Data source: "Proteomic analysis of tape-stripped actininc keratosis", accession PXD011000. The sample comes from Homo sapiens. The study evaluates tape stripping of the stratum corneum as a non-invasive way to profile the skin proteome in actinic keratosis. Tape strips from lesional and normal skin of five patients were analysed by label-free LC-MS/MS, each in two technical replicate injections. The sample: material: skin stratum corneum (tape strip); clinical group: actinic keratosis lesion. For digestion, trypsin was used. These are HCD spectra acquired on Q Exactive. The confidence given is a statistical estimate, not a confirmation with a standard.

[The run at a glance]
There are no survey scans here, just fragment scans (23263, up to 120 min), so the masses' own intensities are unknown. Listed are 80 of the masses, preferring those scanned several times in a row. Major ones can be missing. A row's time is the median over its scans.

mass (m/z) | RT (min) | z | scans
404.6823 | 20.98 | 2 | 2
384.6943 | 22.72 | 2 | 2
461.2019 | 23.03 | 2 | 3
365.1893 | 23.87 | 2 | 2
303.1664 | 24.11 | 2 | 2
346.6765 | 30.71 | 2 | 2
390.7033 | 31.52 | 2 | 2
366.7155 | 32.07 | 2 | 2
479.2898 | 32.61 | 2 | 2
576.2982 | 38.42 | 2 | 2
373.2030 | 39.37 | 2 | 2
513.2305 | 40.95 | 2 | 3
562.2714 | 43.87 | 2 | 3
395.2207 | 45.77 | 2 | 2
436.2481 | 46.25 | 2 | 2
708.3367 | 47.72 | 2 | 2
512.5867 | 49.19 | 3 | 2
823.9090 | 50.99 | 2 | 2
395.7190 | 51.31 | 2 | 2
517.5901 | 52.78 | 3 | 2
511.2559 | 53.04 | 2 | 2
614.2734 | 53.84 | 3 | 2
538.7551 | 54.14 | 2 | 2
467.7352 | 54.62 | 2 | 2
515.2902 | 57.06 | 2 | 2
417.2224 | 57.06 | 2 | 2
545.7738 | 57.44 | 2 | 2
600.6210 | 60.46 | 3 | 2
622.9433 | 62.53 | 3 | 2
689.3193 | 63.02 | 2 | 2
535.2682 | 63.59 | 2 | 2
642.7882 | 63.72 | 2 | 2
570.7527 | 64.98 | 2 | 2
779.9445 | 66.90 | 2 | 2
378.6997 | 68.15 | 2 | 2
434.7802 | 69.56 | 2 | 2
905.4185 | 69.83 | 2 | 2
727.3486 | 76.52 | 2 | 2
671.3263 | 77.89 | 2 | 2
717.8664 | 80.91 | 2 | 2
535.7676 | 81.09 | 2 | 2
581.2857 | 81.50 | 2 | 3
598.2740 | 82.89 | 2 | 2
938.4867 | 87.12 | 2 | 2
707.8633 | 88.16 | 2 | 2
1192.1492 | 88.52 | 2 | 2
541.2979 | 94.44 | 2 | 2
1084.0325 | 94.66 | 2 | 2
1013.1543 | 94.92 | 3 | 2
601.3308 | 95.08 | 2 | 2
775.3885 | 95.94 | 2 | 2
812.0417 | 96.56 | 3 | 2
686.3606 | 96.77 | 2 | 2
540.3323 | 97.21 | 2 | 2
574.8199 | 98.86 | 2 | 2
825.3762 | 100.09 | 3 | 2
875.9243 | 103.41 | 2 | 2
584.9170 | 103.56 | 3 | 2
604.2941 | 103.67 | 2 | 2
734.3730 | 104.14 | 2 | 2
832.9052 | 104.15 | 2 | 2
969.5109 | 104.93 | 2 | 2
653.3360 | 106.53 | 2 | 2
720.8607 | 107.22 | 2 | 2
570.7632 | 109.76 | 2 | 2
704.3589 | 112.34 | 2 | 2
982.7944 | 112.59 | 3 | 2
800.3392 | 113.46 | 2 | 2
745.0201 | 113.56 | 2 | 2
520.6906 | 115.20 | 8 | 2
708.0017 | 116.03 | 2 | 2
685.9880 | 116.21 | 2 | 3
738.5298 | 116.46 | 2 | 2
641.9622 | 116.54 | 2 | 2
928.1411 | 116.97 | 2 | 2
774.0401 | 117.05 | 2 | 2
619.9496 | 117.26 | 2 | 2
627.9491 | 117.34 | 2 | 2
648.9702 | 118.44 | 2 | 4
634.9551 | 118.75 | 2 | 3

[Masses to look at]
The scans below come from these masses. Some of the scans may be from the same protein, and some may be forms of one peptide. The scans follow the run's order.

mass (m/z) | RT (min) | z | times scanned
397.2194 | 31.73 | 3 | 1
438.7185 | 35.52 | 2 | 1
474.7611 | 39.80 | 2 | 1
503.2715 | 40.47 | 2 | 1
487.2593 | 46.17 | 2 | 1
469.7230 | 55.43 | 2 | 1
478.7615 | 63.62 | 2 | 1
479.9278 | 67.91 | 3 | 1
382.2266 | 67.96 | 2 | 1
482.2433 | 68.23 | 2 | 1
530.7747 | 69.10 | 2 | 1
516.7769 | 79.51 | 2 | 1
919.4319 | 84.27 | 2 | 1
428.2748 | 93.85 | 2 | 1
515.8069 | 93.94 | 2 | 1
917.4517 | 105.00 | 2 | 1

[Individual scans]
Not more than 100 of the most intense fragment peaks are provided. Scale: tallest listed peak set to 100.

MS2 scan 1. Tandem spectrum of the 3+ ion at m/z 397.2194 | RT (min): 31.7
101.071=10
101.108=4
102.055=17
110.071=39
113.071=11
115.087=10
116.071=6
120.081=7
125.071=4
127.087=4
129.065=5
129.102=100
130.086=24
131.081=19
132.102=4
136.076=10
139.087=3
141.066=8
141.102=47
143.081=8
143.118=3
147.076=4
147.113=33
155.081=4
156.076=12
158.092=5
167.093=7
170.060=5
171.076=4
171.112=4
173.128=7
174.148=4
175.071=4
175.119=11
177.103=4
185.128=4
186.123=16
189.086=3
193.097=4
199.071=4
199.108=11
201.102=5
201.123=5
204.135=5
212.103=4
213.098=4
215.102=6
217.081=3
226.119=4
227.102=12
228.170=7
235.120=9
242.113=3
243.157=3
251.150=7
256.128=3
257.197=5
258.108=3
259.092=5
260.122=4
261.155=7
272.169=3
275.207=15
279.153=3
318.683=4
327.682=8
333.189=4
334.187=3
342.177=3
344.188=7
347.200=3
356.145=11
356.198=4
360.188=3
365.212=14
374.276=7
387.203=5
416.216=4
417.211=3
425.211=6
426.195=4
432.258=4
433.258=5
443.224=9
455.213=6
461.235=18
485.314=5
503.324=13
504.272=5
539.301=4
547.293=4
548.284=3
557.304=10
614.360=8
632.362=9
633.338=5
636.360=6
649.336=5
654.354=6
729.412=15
Putative IDs:
  [Carbamidomethyl]-KSSTPEEVKK - 90%
Fragment assignments:
ion	m/z
imm(K)	101.11
imm(E)	102.06
y1-H2O	129.10
y1-NH3	130.09
y1	147.11
b1	186.12
y4-H2O²⁺	243.16
b2-NH3	256.13
y2-H2O	257.20
y2	275.21
b3-H2O	342.18
internal-PEE	356.15
b3	360.19
y6²⁺	365.21
y3	374.28
b4-H2O	443.22
internal-PEEV	455.21
b4	461.24
y4	503.32
y5	632.36
y6	729.41

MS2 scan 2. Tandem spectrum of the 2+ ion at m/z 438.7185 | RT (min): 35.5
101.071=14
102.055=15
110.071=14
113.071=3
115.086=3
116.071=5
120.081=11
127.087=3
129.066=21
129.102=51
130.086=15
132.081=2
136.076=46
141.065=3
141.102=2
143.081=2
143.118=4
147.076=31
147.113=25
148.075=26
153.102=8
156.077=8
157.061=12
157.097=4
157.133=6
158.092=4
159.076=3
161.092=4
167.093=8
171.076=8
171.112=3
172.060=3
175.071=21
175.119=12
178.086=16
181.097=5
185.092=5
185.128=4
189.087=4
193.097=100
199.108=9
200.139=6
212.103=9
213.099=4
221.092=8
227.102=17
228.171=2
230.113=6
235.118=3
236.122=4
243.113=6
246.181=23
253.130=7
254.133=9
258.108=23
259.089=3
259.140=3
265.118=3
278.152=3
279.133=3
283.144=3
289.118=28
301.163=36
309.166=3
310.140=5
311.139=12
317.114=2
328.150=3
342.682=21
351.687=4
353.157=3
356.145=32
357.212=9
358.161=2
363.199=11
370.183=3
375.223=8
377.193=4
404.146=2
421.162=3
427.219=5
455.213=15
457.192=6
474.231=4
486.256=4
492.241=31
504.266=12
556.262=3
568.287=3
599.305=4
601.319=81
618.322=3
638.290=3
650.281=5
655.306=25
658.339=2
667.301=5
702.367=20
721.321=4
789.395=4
Putative IDs:
  SSTPEEVK - 99%
Fragment assignments:
ion	m/z
imm(E)	102.06
y1-H2O	129.10
y1-NH3	130.09
a2	147.08
y1	147.11
b2-H2O	157.06
b2	175.07
y2-H2O	228.17
y2	246.18
b3-H2O	258.11
y5²⁺	301.16
internal-TPE-H2O	310.14
internal-TPE	328.15
y6-H2O²⁺	342.68
y6²⁺	351.69
internal-PEE	356.15
y3-H2O	357.21
internal-EEV	358.16
y3	375.22
internal-PEEV	455.21
internal-TPEE	457.19
y4-H2O	486.26
y4	504.27
y5	601.32
y6	702.37
y7	789.40

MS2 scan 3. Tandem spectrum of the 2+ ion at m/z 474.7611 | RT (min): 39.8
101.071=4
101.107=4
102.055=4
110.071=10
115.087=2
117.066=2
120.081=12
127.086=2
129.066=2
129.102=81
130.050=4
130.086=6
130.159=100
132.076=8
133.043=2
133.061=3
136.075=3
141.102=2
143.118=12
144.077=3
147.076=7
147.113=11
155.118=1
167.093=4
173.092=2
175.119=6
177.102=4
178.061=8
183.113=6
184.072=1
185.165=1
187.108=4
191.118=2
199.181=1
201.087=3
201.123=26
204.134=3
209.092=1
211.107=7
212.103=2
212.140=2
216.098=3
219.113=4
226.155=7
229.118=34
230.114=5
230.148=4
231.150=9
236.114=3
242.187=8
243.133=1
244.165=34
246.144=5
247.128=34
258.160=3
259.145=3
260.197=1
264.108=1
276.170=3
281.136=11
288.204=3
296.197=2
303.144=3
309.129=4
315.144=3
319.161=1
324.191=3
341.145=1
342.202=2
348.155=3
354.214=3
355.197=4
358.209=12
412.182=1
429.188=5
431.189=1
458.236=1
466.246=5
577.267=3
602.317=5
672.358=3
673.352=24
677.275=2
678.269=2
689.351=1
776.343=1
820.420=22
Putative IDs:
  KFAETQPK - 98%
Fragment assignments:
ion	m/z
imm(Q)	101.07
a1	101.11
imm(E)	102.06
imm(F)	120.08
y1-H2O	129.10
y1-NH3	130.09
y1	147.11
y2-H2O	226.16
b4-NH3²⁺	230.11
y2	244.17
b2-H2O	258.16
b2-NH3	259.15
b2	276.17
internal-FAE	348.16
y3-H2O	354.21
y3-NH3	355.20
b4-H2O	458.24
prec-NH3²⁺	466.25
y5	602.32
y6	673.35
y7	820.42

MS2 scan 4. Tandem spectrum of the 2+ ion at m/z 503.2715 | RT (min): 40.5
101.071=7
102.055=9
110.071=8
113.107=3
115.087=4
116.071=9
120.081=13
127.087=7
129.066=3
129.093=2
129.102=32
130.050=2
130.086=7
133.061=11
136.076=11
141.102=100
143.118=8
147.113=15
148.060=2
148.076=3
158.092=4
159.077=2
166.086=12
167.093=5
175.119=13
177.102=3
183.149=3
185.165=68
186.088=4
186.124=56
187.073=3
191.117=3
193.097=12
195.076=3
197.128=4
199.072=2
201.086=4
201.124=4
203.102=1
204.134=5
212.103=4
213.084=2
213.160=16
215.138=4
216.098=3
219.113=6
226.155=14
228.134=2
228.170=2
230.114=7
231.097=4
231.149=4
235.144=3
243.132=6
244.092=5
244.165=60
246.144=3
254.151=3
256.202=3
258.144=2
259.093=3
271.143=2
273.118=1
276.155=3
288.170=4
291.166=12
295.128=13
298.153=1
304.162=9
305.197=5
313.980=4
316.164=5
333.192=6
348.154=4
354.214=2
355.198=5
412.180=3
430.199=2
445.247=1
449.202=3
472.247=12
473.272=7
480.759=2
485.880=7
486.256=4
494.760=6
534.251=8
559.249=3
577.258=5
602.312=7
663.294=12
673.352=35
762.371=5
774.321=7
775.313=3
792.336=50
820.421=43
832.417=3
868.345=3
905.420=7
Relative to scan 3, this peptide measures about 57.02 Da heavier. Recurring here: that scan's y1, y2, y5, y6 and y7. Shifted by that mass: that scan's b2 to 333.19.
Putative IDs:
  [Carbamidomethyl]-KFAETQPK - 80%
  K[Carbamidomethyl]FAETQPK - 10%
Positional isomers that this scan does not fully resolve.
Fragment assignments (best match):
ion	m/z
imm(Q)	101.07
imm(E)	102.06
imm(F)	120.08
y1-H2O	129.10
y1-NH3	130.09
y1	147.11
b1	186.12
y2-H2O	226.16
y4-H2O²⁺	228.13
y2	244.17
a2	305.20
b2-NH3	316.16
b2	333.19
internal-FAE	348.15
y3-H2O	354.21
y3-NH3	355.20
internal-FAET	449.20
y4	473.27
prec-NH3²⁺	494.76
y5	602.31
y6	673.35
b6	762.37
y7	820.42

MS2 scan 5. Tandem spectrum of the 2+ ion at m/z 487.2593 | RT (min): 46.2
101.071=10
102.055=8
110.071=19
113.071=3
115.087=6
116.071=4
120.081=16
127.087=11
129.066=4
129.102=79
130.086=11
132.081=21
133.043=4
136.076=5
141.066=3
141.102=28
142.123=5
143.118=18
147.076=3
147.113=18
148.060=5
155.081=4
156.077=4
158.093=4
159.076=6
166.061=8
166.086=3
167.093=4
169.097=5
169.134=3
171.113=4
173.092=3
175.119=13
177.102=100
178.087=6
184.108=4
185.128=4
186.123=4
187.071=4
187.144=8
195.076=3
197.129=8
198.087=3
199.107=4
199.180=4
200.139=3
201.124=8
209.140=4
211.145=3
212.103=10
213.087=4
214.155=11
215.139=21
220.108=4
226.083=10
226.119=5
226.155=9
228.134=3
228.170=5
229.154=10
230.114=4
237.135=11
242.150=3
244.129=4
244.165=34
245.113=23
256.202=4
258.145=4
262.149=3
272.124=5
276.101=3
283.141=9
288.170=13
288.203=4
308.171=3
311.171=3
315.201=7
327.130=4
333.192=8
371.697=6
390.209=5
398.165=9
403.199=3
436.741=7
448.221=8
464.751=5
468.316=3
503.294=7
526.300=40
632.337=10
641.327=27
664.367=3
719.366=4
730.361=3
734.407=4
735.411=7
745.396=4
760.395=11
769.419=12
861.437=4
Putative IDs:
  [Carbamidomethyl]-FKDPNAPK - 90%
Fragment assignments:
ion	m/z
imm(F)	120.08
y1-H2O	129.10
y1-NH3	130.09
y1	147.11
a1	177.10
y2-H2O	226.16
y2	244.17
internal-PNA	283.14
y3	315.20
internal-DPN	327.13
b2	333.19
internal-DPNA	398.17
b3	448.22
y5	526.30
y6	641.33
b6	730.36
y7	769.42

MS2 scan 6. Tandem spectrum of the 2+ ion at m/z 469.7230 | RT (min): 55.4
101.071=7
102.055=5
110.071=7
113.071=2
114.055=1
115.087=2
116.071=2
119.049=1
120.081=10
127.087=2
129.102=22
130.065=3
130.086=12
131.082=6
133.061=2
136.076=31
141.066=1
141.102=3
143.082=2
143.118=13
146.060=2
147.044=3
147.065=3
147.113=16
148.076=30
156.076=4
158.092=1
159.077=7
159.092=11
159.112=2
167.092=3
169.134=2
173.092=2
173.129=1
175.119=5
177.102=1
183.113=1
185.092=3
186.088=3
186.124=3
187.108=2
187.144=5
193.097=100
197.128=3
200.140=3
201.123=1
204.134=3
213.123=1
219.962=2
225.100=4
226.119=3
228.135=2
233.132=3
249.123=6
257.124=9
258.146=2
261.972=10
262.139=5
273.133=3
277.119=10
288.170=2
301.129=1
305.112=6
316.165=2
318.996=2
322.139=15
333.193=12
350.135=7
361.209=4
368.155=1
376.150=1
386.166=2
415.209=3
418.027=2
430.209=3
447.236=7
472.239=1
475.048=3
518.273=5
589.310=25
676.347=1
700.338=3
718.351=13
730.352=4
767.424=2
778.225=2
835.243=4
Putative IDs:
  [Carbamidomethyl]-YEAANWK - 85%
Fragment assignments:
ion	m/z
imm(E)	102.06
internal-AA-CO	115.09
y1-H2O	129.10
y1-NH3	130.09
imm(Y)	136.08
internal-AA	143.08
y1	147.11
internal-AN-CO	158.09
imm(W)	159.09
internal-AN	186.09
a1	193.10
internal-AAN	257.12
internal-NW-CO	273.13
internal-NW	301.13
y2-NH3	316.17
a2	322.14
y2	333.19
b2	350.14
internal-EAAN	386.17
y3-NH3	430.21
y3	447.24
y4	518.27
y5	589.31
y6-H2O	700.34
y6	718.35

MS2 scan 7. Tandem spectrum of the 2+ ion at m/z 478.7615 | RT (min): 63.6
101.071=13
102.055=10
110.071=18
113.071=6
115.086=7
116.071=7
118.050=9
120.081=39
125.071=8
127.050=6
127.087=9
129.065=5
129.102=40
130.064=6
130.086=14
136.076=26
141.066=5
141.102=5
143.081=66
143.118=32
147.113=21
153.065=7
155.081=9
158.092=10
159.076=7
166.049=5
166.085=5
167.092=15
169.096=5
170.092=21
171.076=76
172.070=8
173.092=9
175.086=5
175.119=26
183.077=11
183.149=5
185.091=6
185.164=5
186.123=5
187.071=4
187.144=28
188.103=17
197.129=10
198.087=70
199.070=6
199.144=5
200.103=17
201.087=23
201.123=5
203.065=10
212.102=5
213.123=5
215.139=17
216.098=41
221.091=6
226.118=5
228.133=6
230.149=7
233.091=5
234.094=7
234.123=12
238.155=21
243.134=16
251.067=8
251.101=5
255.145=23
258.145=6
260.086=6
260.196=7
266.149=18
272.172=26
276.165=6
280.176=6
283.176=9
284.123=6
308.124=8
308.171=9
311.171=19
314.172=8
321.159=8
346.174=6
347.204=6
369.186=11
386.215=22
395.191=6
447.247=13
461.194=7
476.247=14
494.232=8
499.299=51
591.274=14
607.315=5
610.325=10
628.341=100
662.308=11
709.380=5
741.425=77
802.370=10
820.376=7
Putative IDs:
  [Carbamidomethyl]-GTIEINPR - 70%
Fragment assignments:
ion	m/z
imm(E)	102.06
y1-NH3	158.09
y1	175.12
a2	188.10
b2-H2O	198.09
b2	216.10
y2-NH3	255.15
y2	272.17
b3-H2O	311.17
y3-NH3	369.19
y3	386.22
y4	499.30
y5-H2O	610.33
y5	628.34
y6	741.43

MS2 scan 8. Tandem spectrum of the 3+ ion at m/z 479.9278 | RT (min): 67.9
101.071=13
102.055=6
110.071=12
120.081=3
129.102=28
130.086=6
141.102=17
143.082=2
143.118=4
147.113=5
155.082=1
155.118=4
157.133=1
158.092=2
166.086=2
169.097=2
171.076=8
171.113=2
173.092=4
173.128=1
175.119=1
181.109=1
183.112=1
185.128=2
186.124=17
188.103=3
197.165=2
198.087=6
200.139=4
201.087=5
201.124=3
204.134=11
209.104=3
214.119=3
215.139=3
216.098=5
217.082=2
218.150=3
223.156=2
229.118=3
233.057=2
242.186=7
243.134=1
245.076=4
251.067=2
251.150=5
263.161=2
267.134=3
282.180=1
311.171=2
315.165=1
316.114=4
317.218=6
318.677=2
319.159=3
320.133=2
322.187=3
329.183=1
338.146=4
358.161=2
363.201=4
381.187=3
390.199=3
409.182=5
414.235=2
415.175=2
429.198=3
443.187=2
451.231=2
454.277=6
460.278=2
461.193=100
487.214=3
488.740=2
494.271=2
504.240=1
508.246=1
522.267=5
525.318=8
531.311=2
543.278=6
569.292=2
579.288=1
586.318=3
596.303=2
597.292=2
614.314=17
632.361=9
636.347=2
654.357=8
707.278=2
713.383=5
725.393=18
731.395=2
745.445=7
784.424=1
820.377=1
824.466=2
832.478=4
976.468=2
Putative IDs:
  [Carbamidomethyl]-KLDEAVAEAHLGK - 70%
Fragment assignments:
ion	m/z
imm(E)	102.06
imm(H)	110.07
y1-H2O	129.10
y1-NH3	130.09
b2-H2O²⁺	141.10
y1	147.11
b1	186.12
y2	204.13
y5²⁺	263.16
b2-NH3	282.18
internal-DEA	316.11
y3	317.22
y6-H2O²⁺	318.68
internal-EAH-H2O	320.13
internal-AHL	322.19
internal-EAH	338.15
internal-LDE	358.16
y7²⁺	363.20
internal-AEAH	409.18
b3	414.24
internal-LDEA	429.20
internal-EAHL	451.23
y4	454.28
y5	525.32
b4	543.28
a5	586.32
b5-H2O	596.30
b5-NH3	597.29
b5	614.31
y6-H2O	636.35
y6	654.36
b6	713.38
y7	725.39
b7	784.42
y8	824.47

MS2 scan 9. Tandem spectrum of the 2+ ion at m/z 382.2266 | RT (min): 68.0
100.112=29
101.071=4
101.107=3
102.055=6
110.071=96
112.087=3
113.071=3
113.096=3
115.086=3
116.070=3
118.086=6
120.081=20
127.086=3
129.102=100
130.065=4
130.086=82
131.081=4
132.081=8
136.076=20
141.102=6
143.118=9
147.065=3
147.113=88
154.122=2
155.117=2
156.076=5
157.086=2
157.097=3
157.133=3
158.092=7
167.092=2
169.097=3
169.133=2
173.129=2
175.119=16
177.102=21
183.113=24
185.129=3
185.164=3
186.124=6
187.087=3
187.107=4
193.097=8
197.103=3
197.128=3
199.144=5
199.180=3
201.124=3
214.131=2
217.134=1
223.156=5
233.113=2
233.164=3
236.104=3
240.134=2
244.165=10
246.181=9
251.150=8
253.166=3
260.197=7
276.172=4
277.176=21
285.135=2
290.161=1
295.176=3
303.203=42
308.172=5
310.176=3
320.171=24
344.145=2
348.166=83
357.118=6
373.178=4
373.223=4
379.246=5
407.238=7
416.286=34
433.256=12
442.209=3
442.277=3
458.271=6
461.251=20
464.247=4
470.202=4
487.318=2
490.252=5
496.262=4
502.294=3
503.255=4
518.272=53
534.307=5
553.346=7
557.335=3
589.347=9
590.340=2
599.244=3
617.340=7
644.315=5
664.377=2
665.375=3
Putative IDs:
  [Gln->pyro-Glu]-QVHLGVK - 95%
Fragment assignments:
ion	m/z
imm(Q)	101.07
imm(K)	101.11
imm(H)	110.07
y1-H2O	129.10
y1-NH3	130.09
y1	147.11
internal-GV	157.10
a2	183.11
b2-H2O	193.10
internal-HL-CO	223.16
y2	246.18
internal-HL	251.15
y5²⁺	277.18
y3	303.20
internal-HLG	308.17
a3	320.17
b3	348.17
prec-H2O²⁺	373.22
internal-VHLG	407.24
y4	416.29
a4	433.26
b4	461.25
b5	518.27
y5	553.35
a6	589.35
b6	617.34

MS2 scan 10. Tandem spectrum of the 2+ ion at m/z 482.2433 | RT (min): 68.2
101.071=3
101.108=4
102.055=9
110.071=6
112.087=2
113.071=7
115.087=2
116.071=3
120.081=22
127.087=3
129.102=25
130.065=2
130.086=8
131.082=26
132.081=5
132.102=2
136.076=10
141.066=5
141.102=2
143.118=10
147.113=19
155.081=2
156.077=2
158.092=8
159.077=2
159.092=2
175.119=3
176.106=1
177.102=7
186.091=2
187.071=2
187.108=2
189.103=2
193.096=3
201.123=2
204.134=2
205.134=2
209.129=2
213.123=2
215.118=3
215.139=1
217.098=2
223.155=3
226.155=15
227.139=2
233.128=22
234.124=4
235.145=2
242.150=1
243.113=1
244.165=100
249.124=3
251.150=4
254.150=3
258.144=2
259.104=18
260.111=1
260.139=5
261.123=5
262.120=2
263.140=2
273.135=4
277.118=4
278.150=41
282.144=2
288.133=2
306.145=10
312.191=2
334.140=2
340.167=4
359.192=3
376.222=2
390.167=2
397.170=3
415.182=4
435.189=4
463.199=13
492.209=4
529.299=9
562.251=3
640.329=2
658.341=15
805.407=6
Putative IDs:
  [Carbamidomethyl]-TFEGIDPK - 90%
Fragment assignments:
ion	m/z
imm(K)	101.11
imm(E)	102.06
imm(F)	120.08
y1-H2O	129.10
y1-NH3	130.09
a1	131.08
y1	147.11
b1	159.08
internal-EG	187.07
y2-H2O	226.16
y2-NH3	227.14
y2	244.17
internal-FE-CO	249.12
internal-FE	277.12
a2	278.15
b2-H2O	288.13
b2	306.15
internal-FEG	334.14
y3	359.19
internal-EGID	415.18
b3	435.19
b4	492.21
y5	529.30
y6-H2O	640.33
y6	658.34
y7	805.41

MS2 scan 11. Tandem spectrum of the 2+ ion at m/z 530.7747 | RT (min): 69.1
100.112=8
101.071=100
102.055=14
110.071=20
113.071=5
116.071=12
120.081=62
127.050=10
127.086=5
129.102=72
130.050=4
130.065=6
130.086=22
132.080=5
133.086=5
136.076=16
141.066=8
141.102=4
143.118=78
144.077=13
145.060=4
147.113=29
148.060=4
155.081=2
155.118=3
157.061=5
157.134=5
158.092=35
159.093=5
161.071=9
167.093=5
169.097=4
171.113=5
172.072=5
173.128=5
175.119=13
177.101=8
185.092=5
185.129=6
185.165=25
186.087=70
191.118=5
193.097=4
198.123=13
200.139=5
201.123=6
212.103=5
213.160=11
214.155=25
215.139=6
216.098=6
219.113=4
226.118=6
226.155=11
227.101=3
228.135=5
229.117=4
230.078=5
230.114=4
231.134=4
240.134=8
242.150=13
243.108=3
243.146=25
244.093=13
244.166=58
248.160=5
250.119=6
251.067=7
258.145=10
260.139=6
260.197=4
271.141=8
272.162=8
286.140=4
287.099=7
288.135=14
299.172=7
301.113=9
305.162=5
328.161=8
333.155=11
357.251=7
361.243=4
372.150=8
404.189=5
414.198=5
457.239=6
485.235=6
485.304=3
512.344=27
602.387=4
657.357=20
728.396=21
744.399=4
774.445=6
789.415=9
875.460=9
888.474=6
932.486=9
Putative IDs:
  [Carbamidomethyl]-AGFAGDQIPK - 85%
Fragment assignments:
ion	m/z
a1	101.07
imm(F)	120.08
y1-H2O	129.10
y1-NH3	130.09
y1	147.11
a2	158.09
b2	186.09
y2-H2O	226.16
internal-AGD	244.09
y2	244.17
internal-GDQ	301.11
a3	305.16
b3	333.16
y3	357.25
internal-AGDQ	372.15
b4	404.19
internal-GDQI	414.20
y4	485.30
y6	657.36
y7	728.40
y8	875.46
y9	932.49

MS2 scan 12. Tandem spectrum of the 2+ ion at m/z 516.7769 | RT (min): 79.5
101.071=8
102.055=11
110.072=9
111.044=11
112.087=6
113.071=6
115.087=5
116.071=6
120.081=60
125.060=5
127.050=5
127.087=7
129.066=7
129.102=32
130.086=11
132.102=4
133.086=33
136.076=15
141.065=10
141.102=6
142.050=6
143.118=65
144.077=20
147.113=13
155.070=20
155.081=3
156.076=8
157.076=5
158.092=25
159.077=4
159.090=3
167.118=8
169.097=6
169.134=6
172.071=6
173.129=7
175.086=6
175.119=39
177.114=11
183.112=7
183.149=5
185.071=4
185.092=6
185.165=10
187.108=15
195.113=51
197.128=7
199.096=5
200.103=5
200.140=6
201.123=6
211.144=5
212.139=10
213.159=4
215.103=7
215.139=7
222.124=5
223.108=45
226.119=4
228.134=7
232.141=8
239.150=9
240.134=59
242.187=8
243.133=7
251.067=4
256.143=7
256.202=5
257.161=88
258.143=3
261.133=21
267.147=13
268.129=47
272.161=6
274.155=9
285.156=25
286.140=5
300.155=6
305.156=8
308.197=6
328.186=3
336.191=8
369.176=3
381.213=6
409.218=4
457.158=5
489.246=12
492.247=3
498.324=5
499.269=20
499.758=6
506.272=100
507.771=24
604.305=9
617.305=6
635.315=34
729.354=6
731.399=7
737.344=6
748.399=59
Putative IDs:
  [Carbamidomethyl]-QVLEPSFR - 30%
Fragment assignments:
ion	m/z
imm(Q)	101.07
imm(E)	102.06
imm(R-NH3)	112.09
imm(F)	120.08
a1	158.09
y1	175.12
a2	257.16
b2-H2O	267.15
b2-NH3	268.13
b2	285.16
b3-NH3	381.21
y3	409.22
y4-NH3	489.25
y4	506.27
prec-H2O²⁺	507.77
y5-H2O	617.31
y5	635.32
y6	748.40

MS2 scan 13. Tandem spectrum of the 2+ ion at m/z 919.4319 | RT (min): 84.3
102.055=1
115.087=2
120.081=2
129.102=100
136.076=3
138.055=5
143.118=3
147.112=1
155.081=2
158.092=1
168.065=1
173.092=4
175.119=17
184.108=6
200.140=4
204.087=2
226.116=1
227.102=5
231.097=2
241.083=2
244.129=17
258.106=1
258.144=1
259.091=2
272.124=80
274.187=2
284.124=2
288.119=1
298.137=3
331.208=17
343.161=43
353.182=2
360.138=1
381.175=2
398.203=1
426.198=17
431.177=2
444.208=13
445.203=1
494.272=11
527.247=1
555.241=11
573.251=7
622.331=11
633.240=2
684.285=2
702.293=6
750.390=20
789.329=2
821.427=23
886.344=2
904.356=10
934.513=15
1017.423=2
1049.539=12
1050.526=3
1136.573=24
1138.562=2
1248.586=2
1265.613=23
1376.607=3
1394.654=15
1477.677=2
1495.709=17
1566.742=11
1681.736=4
Putative IDs:
  [Carbamidomethyl]-VDATEESDLAQQYGVR - 70%
Fragment assignments:
ion	m/z
imm(E)	102.06
a1	129.10
imm(Y)	136.08
internal-AT-H2O	155.08
y1-NH3	158.09
internal-AT	173.09
y1	175.12
internal-TE	231.10
internal-EE-H2O	241.08
a2	244.13
internal-EE	259.09
b2	272.12
y2	274.19
internal-DAT	288.12
y3	331.21
b3	343.16
internal-TEE	360.14
b4-H2O	426.20
internal-ATEE	431.18
b4	444.21
y4	494.27
b5-H2O	555.24
b5	573.25
y5	622.33
b6-H2O	684.29
b6	702.29
y6	750.39
b7	789.33
y7	821.43
b8-H2O	886.34
b8	904.36
y8	934.51
y9	1049.54
y10	1136.57
y11-NH3	1248.59
y11	1265.61
y12	1394.65
y13	1495.71
y14	1566.74

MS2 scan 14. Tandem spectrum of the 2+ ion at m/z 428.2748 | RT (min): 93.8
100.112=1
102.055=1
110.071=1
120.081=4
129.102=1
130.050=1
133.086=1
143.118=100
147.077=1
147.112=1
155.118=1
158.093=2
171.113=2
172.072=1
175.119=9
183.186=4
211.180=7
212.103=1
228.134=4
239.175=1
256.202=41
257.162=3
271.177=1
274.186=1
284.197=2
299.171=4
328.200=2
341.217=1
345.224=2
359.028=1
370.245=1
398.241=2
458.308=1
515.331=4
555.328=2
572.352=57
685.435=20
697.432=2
Putative IDs:
  [Carbamidomethyl]-LLGGLAVR - 90%
Fragment assignments:
ion	m/z
a1	143.12
y1-NH3	158.09
b1	171.11
y1	175.12
internal-LGG	228.13
a2	256.20
y2-NH3	257.16
y2	274.19
b2	284.20
internal-GGLA	299.17
y3-NH3	328.20
b3	341.22
y3	345.22
a4	370.25
b4	398.24
y4	458.31
y5	515.33
y6-NH3	555.33
y6	572.35
y7	685.44

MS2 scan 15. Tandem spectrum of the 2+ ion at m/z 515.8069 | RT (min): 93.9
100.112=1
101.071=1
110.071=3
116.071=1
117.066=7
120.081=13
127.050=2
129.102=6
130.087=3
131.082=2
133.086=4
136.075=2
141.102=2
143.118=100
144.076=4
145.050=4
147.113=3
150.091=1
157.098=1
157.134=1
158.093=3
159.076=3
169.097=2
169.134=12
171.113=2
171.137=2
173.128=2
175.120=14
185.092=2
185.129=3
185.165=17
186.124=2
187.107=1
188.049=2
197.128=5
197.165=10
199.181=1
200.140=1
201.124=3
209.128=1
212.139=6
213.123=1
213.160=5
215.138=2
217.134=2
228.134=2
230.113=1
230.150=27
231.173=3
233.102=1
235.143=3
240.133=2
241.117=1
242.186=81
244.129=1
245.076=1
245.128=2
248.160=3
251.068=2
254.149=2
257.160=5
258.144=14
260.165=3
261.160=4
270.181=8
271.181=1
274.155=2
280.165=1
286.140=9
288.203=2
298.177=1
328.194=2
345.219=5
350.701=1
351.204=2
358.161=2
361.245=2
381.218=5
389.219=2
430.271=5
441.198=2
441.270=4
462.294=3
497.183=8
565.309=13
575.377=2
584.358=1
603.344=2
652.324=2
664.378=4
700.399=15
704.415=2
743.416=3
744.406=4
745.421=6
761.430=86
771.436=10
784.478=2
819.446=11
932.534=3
Putative IDs:
  [Carbamidomethyl]-LVPVGYGIR - 85%
Fragment assignments:
ion	m/z
internal-VG-CO	129.10
imm(Y)	136.08
a1	143.12
internal-VG	157.10
y1-NH3	158.09
internal-VP-CO	169.13
b1	171.11
y1	175.12
internal-VP	197.13
a2	242.19
internal-PVG	254.15
b2	270.18
y2	288.20
y3-NH3	328.19
y7²⁺	381.22
y5	565.31
y6	664.38
b7	743.42
y7-NH3	744.41
y7	761.43

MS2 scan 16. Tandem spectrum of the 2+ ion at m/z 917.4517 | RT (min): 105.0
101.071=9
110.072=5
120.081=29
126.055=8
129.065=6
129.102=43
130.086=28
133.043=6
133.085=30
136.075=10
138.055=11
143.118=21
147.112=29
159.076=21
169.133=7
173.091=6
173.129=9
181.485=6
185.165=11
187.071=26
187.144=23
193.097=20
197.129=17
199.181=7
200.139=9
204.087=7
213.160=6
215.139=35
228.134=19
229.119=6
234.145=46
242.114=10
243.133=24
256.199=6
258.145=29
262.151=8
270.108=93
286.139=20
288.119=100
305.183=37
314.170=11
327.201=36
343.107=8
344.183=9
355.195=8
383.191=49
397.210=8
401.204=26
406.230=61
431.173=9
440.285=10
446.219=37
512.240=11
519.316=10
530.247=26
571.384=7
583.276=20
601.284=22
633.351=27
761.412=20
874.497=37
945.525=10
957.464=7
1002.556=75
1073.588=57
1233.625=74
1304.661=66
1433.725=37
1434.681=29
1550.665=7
Putative IDs:
  DATLEAC[Carbamidomethyl]AGALQNLTASK - 99%
Fragment assignments:
ion	m/z
imm(Q)	101.07
internal-AG	129.07
y1-H2O	129.10
y1-NH3	130.09
imm(C(cam))	133.04
y1	147.11
a2	159.08
internal-AT	173.09
b2	187.07
internal-TL-CO	187.14
internal-TL-H2O	197.13
internal-NL-CO	200.14
internal-TL	215.14
internal-NL	228.13
y2	234.15
internal-LE	243.13
b3-H2O	270.11
b3	288.12
y3	305.18
internal-LEA	314.17
internal-TLE	344.18
b4-H2O	383.19
b4	401.20
y4	406.23
b5-H2O	512.24
y5	519.32
b5	530.25
b6-H2O	583.28
b6	601.28
y6	633.35
y7	761.41
y8	874.50
y9	945.53
y10	1002.56
y11	1073.59
y12	1233.63
y13	1304.66

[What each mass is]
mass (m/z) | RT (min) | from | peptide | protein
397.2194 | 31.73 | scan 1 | [Carbamidomethyl]-KSSTPEEVKK | CFL1
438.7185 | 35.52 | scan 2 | SSTPEEVK | CFL1
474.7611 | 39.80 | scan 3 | KFAETQPK | EEF1G
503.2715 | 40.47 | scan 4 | [Carbamidomethyl]-KFAETQPK (site uncertain) | EEF1G
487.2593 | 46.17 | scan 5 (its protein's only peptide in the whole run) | [Carbamidomethyl]-FKDPNAPK | HMGB1 (or a close relative) (rests on one peptide)
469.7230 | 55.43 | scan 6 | [Carbamidomethyl]-YEAANWK | PSMA6
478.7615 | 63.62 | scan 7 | [Carbamidomethyl]-GTIEINPR (uncertain) | CRYZ, if the peptide is right
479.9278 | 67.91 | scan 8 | [Carbamidomethyl]-KLDEAVAEAHLGK (uncertain) | AHCY, if the peptide is right
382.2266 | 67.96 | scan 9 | [Gln->pyro-Glu]-QVHLGVK | CPM
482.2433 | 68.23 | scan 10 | [Carbamidomethyl]-TFEGIDPK | GDI2
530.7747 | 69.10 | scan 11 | [Carbamidomethyl]-AGFAGDQIPK | ACTR1A (or a close relative)
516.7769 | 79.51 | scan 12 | [Carbamidomethyl]-QVLEPSFR (only a guess) | EEF1G, if the peptide is right
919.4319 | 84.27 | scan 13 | [Carbamidomethyl]-VDATEESDLAQQYGVR (uncertain) | P4HB, if the peptide is right
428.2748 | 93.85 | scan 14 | [Carbamidomethyl]-LLGGLAVR | RPS3
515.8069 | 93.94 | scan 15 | [Carbamidomethyl]-LVPVGYGIR | EEF1D
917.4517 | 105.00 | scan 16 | DATLEAC[Carbamidomethyl]AGALQNLTASK | PKP1

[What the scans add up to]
- Scans 1 and 2: 2 peptides of Cofilin-1 (CFL1, P23528). These scans cover residues 22-31 of its 166 residues.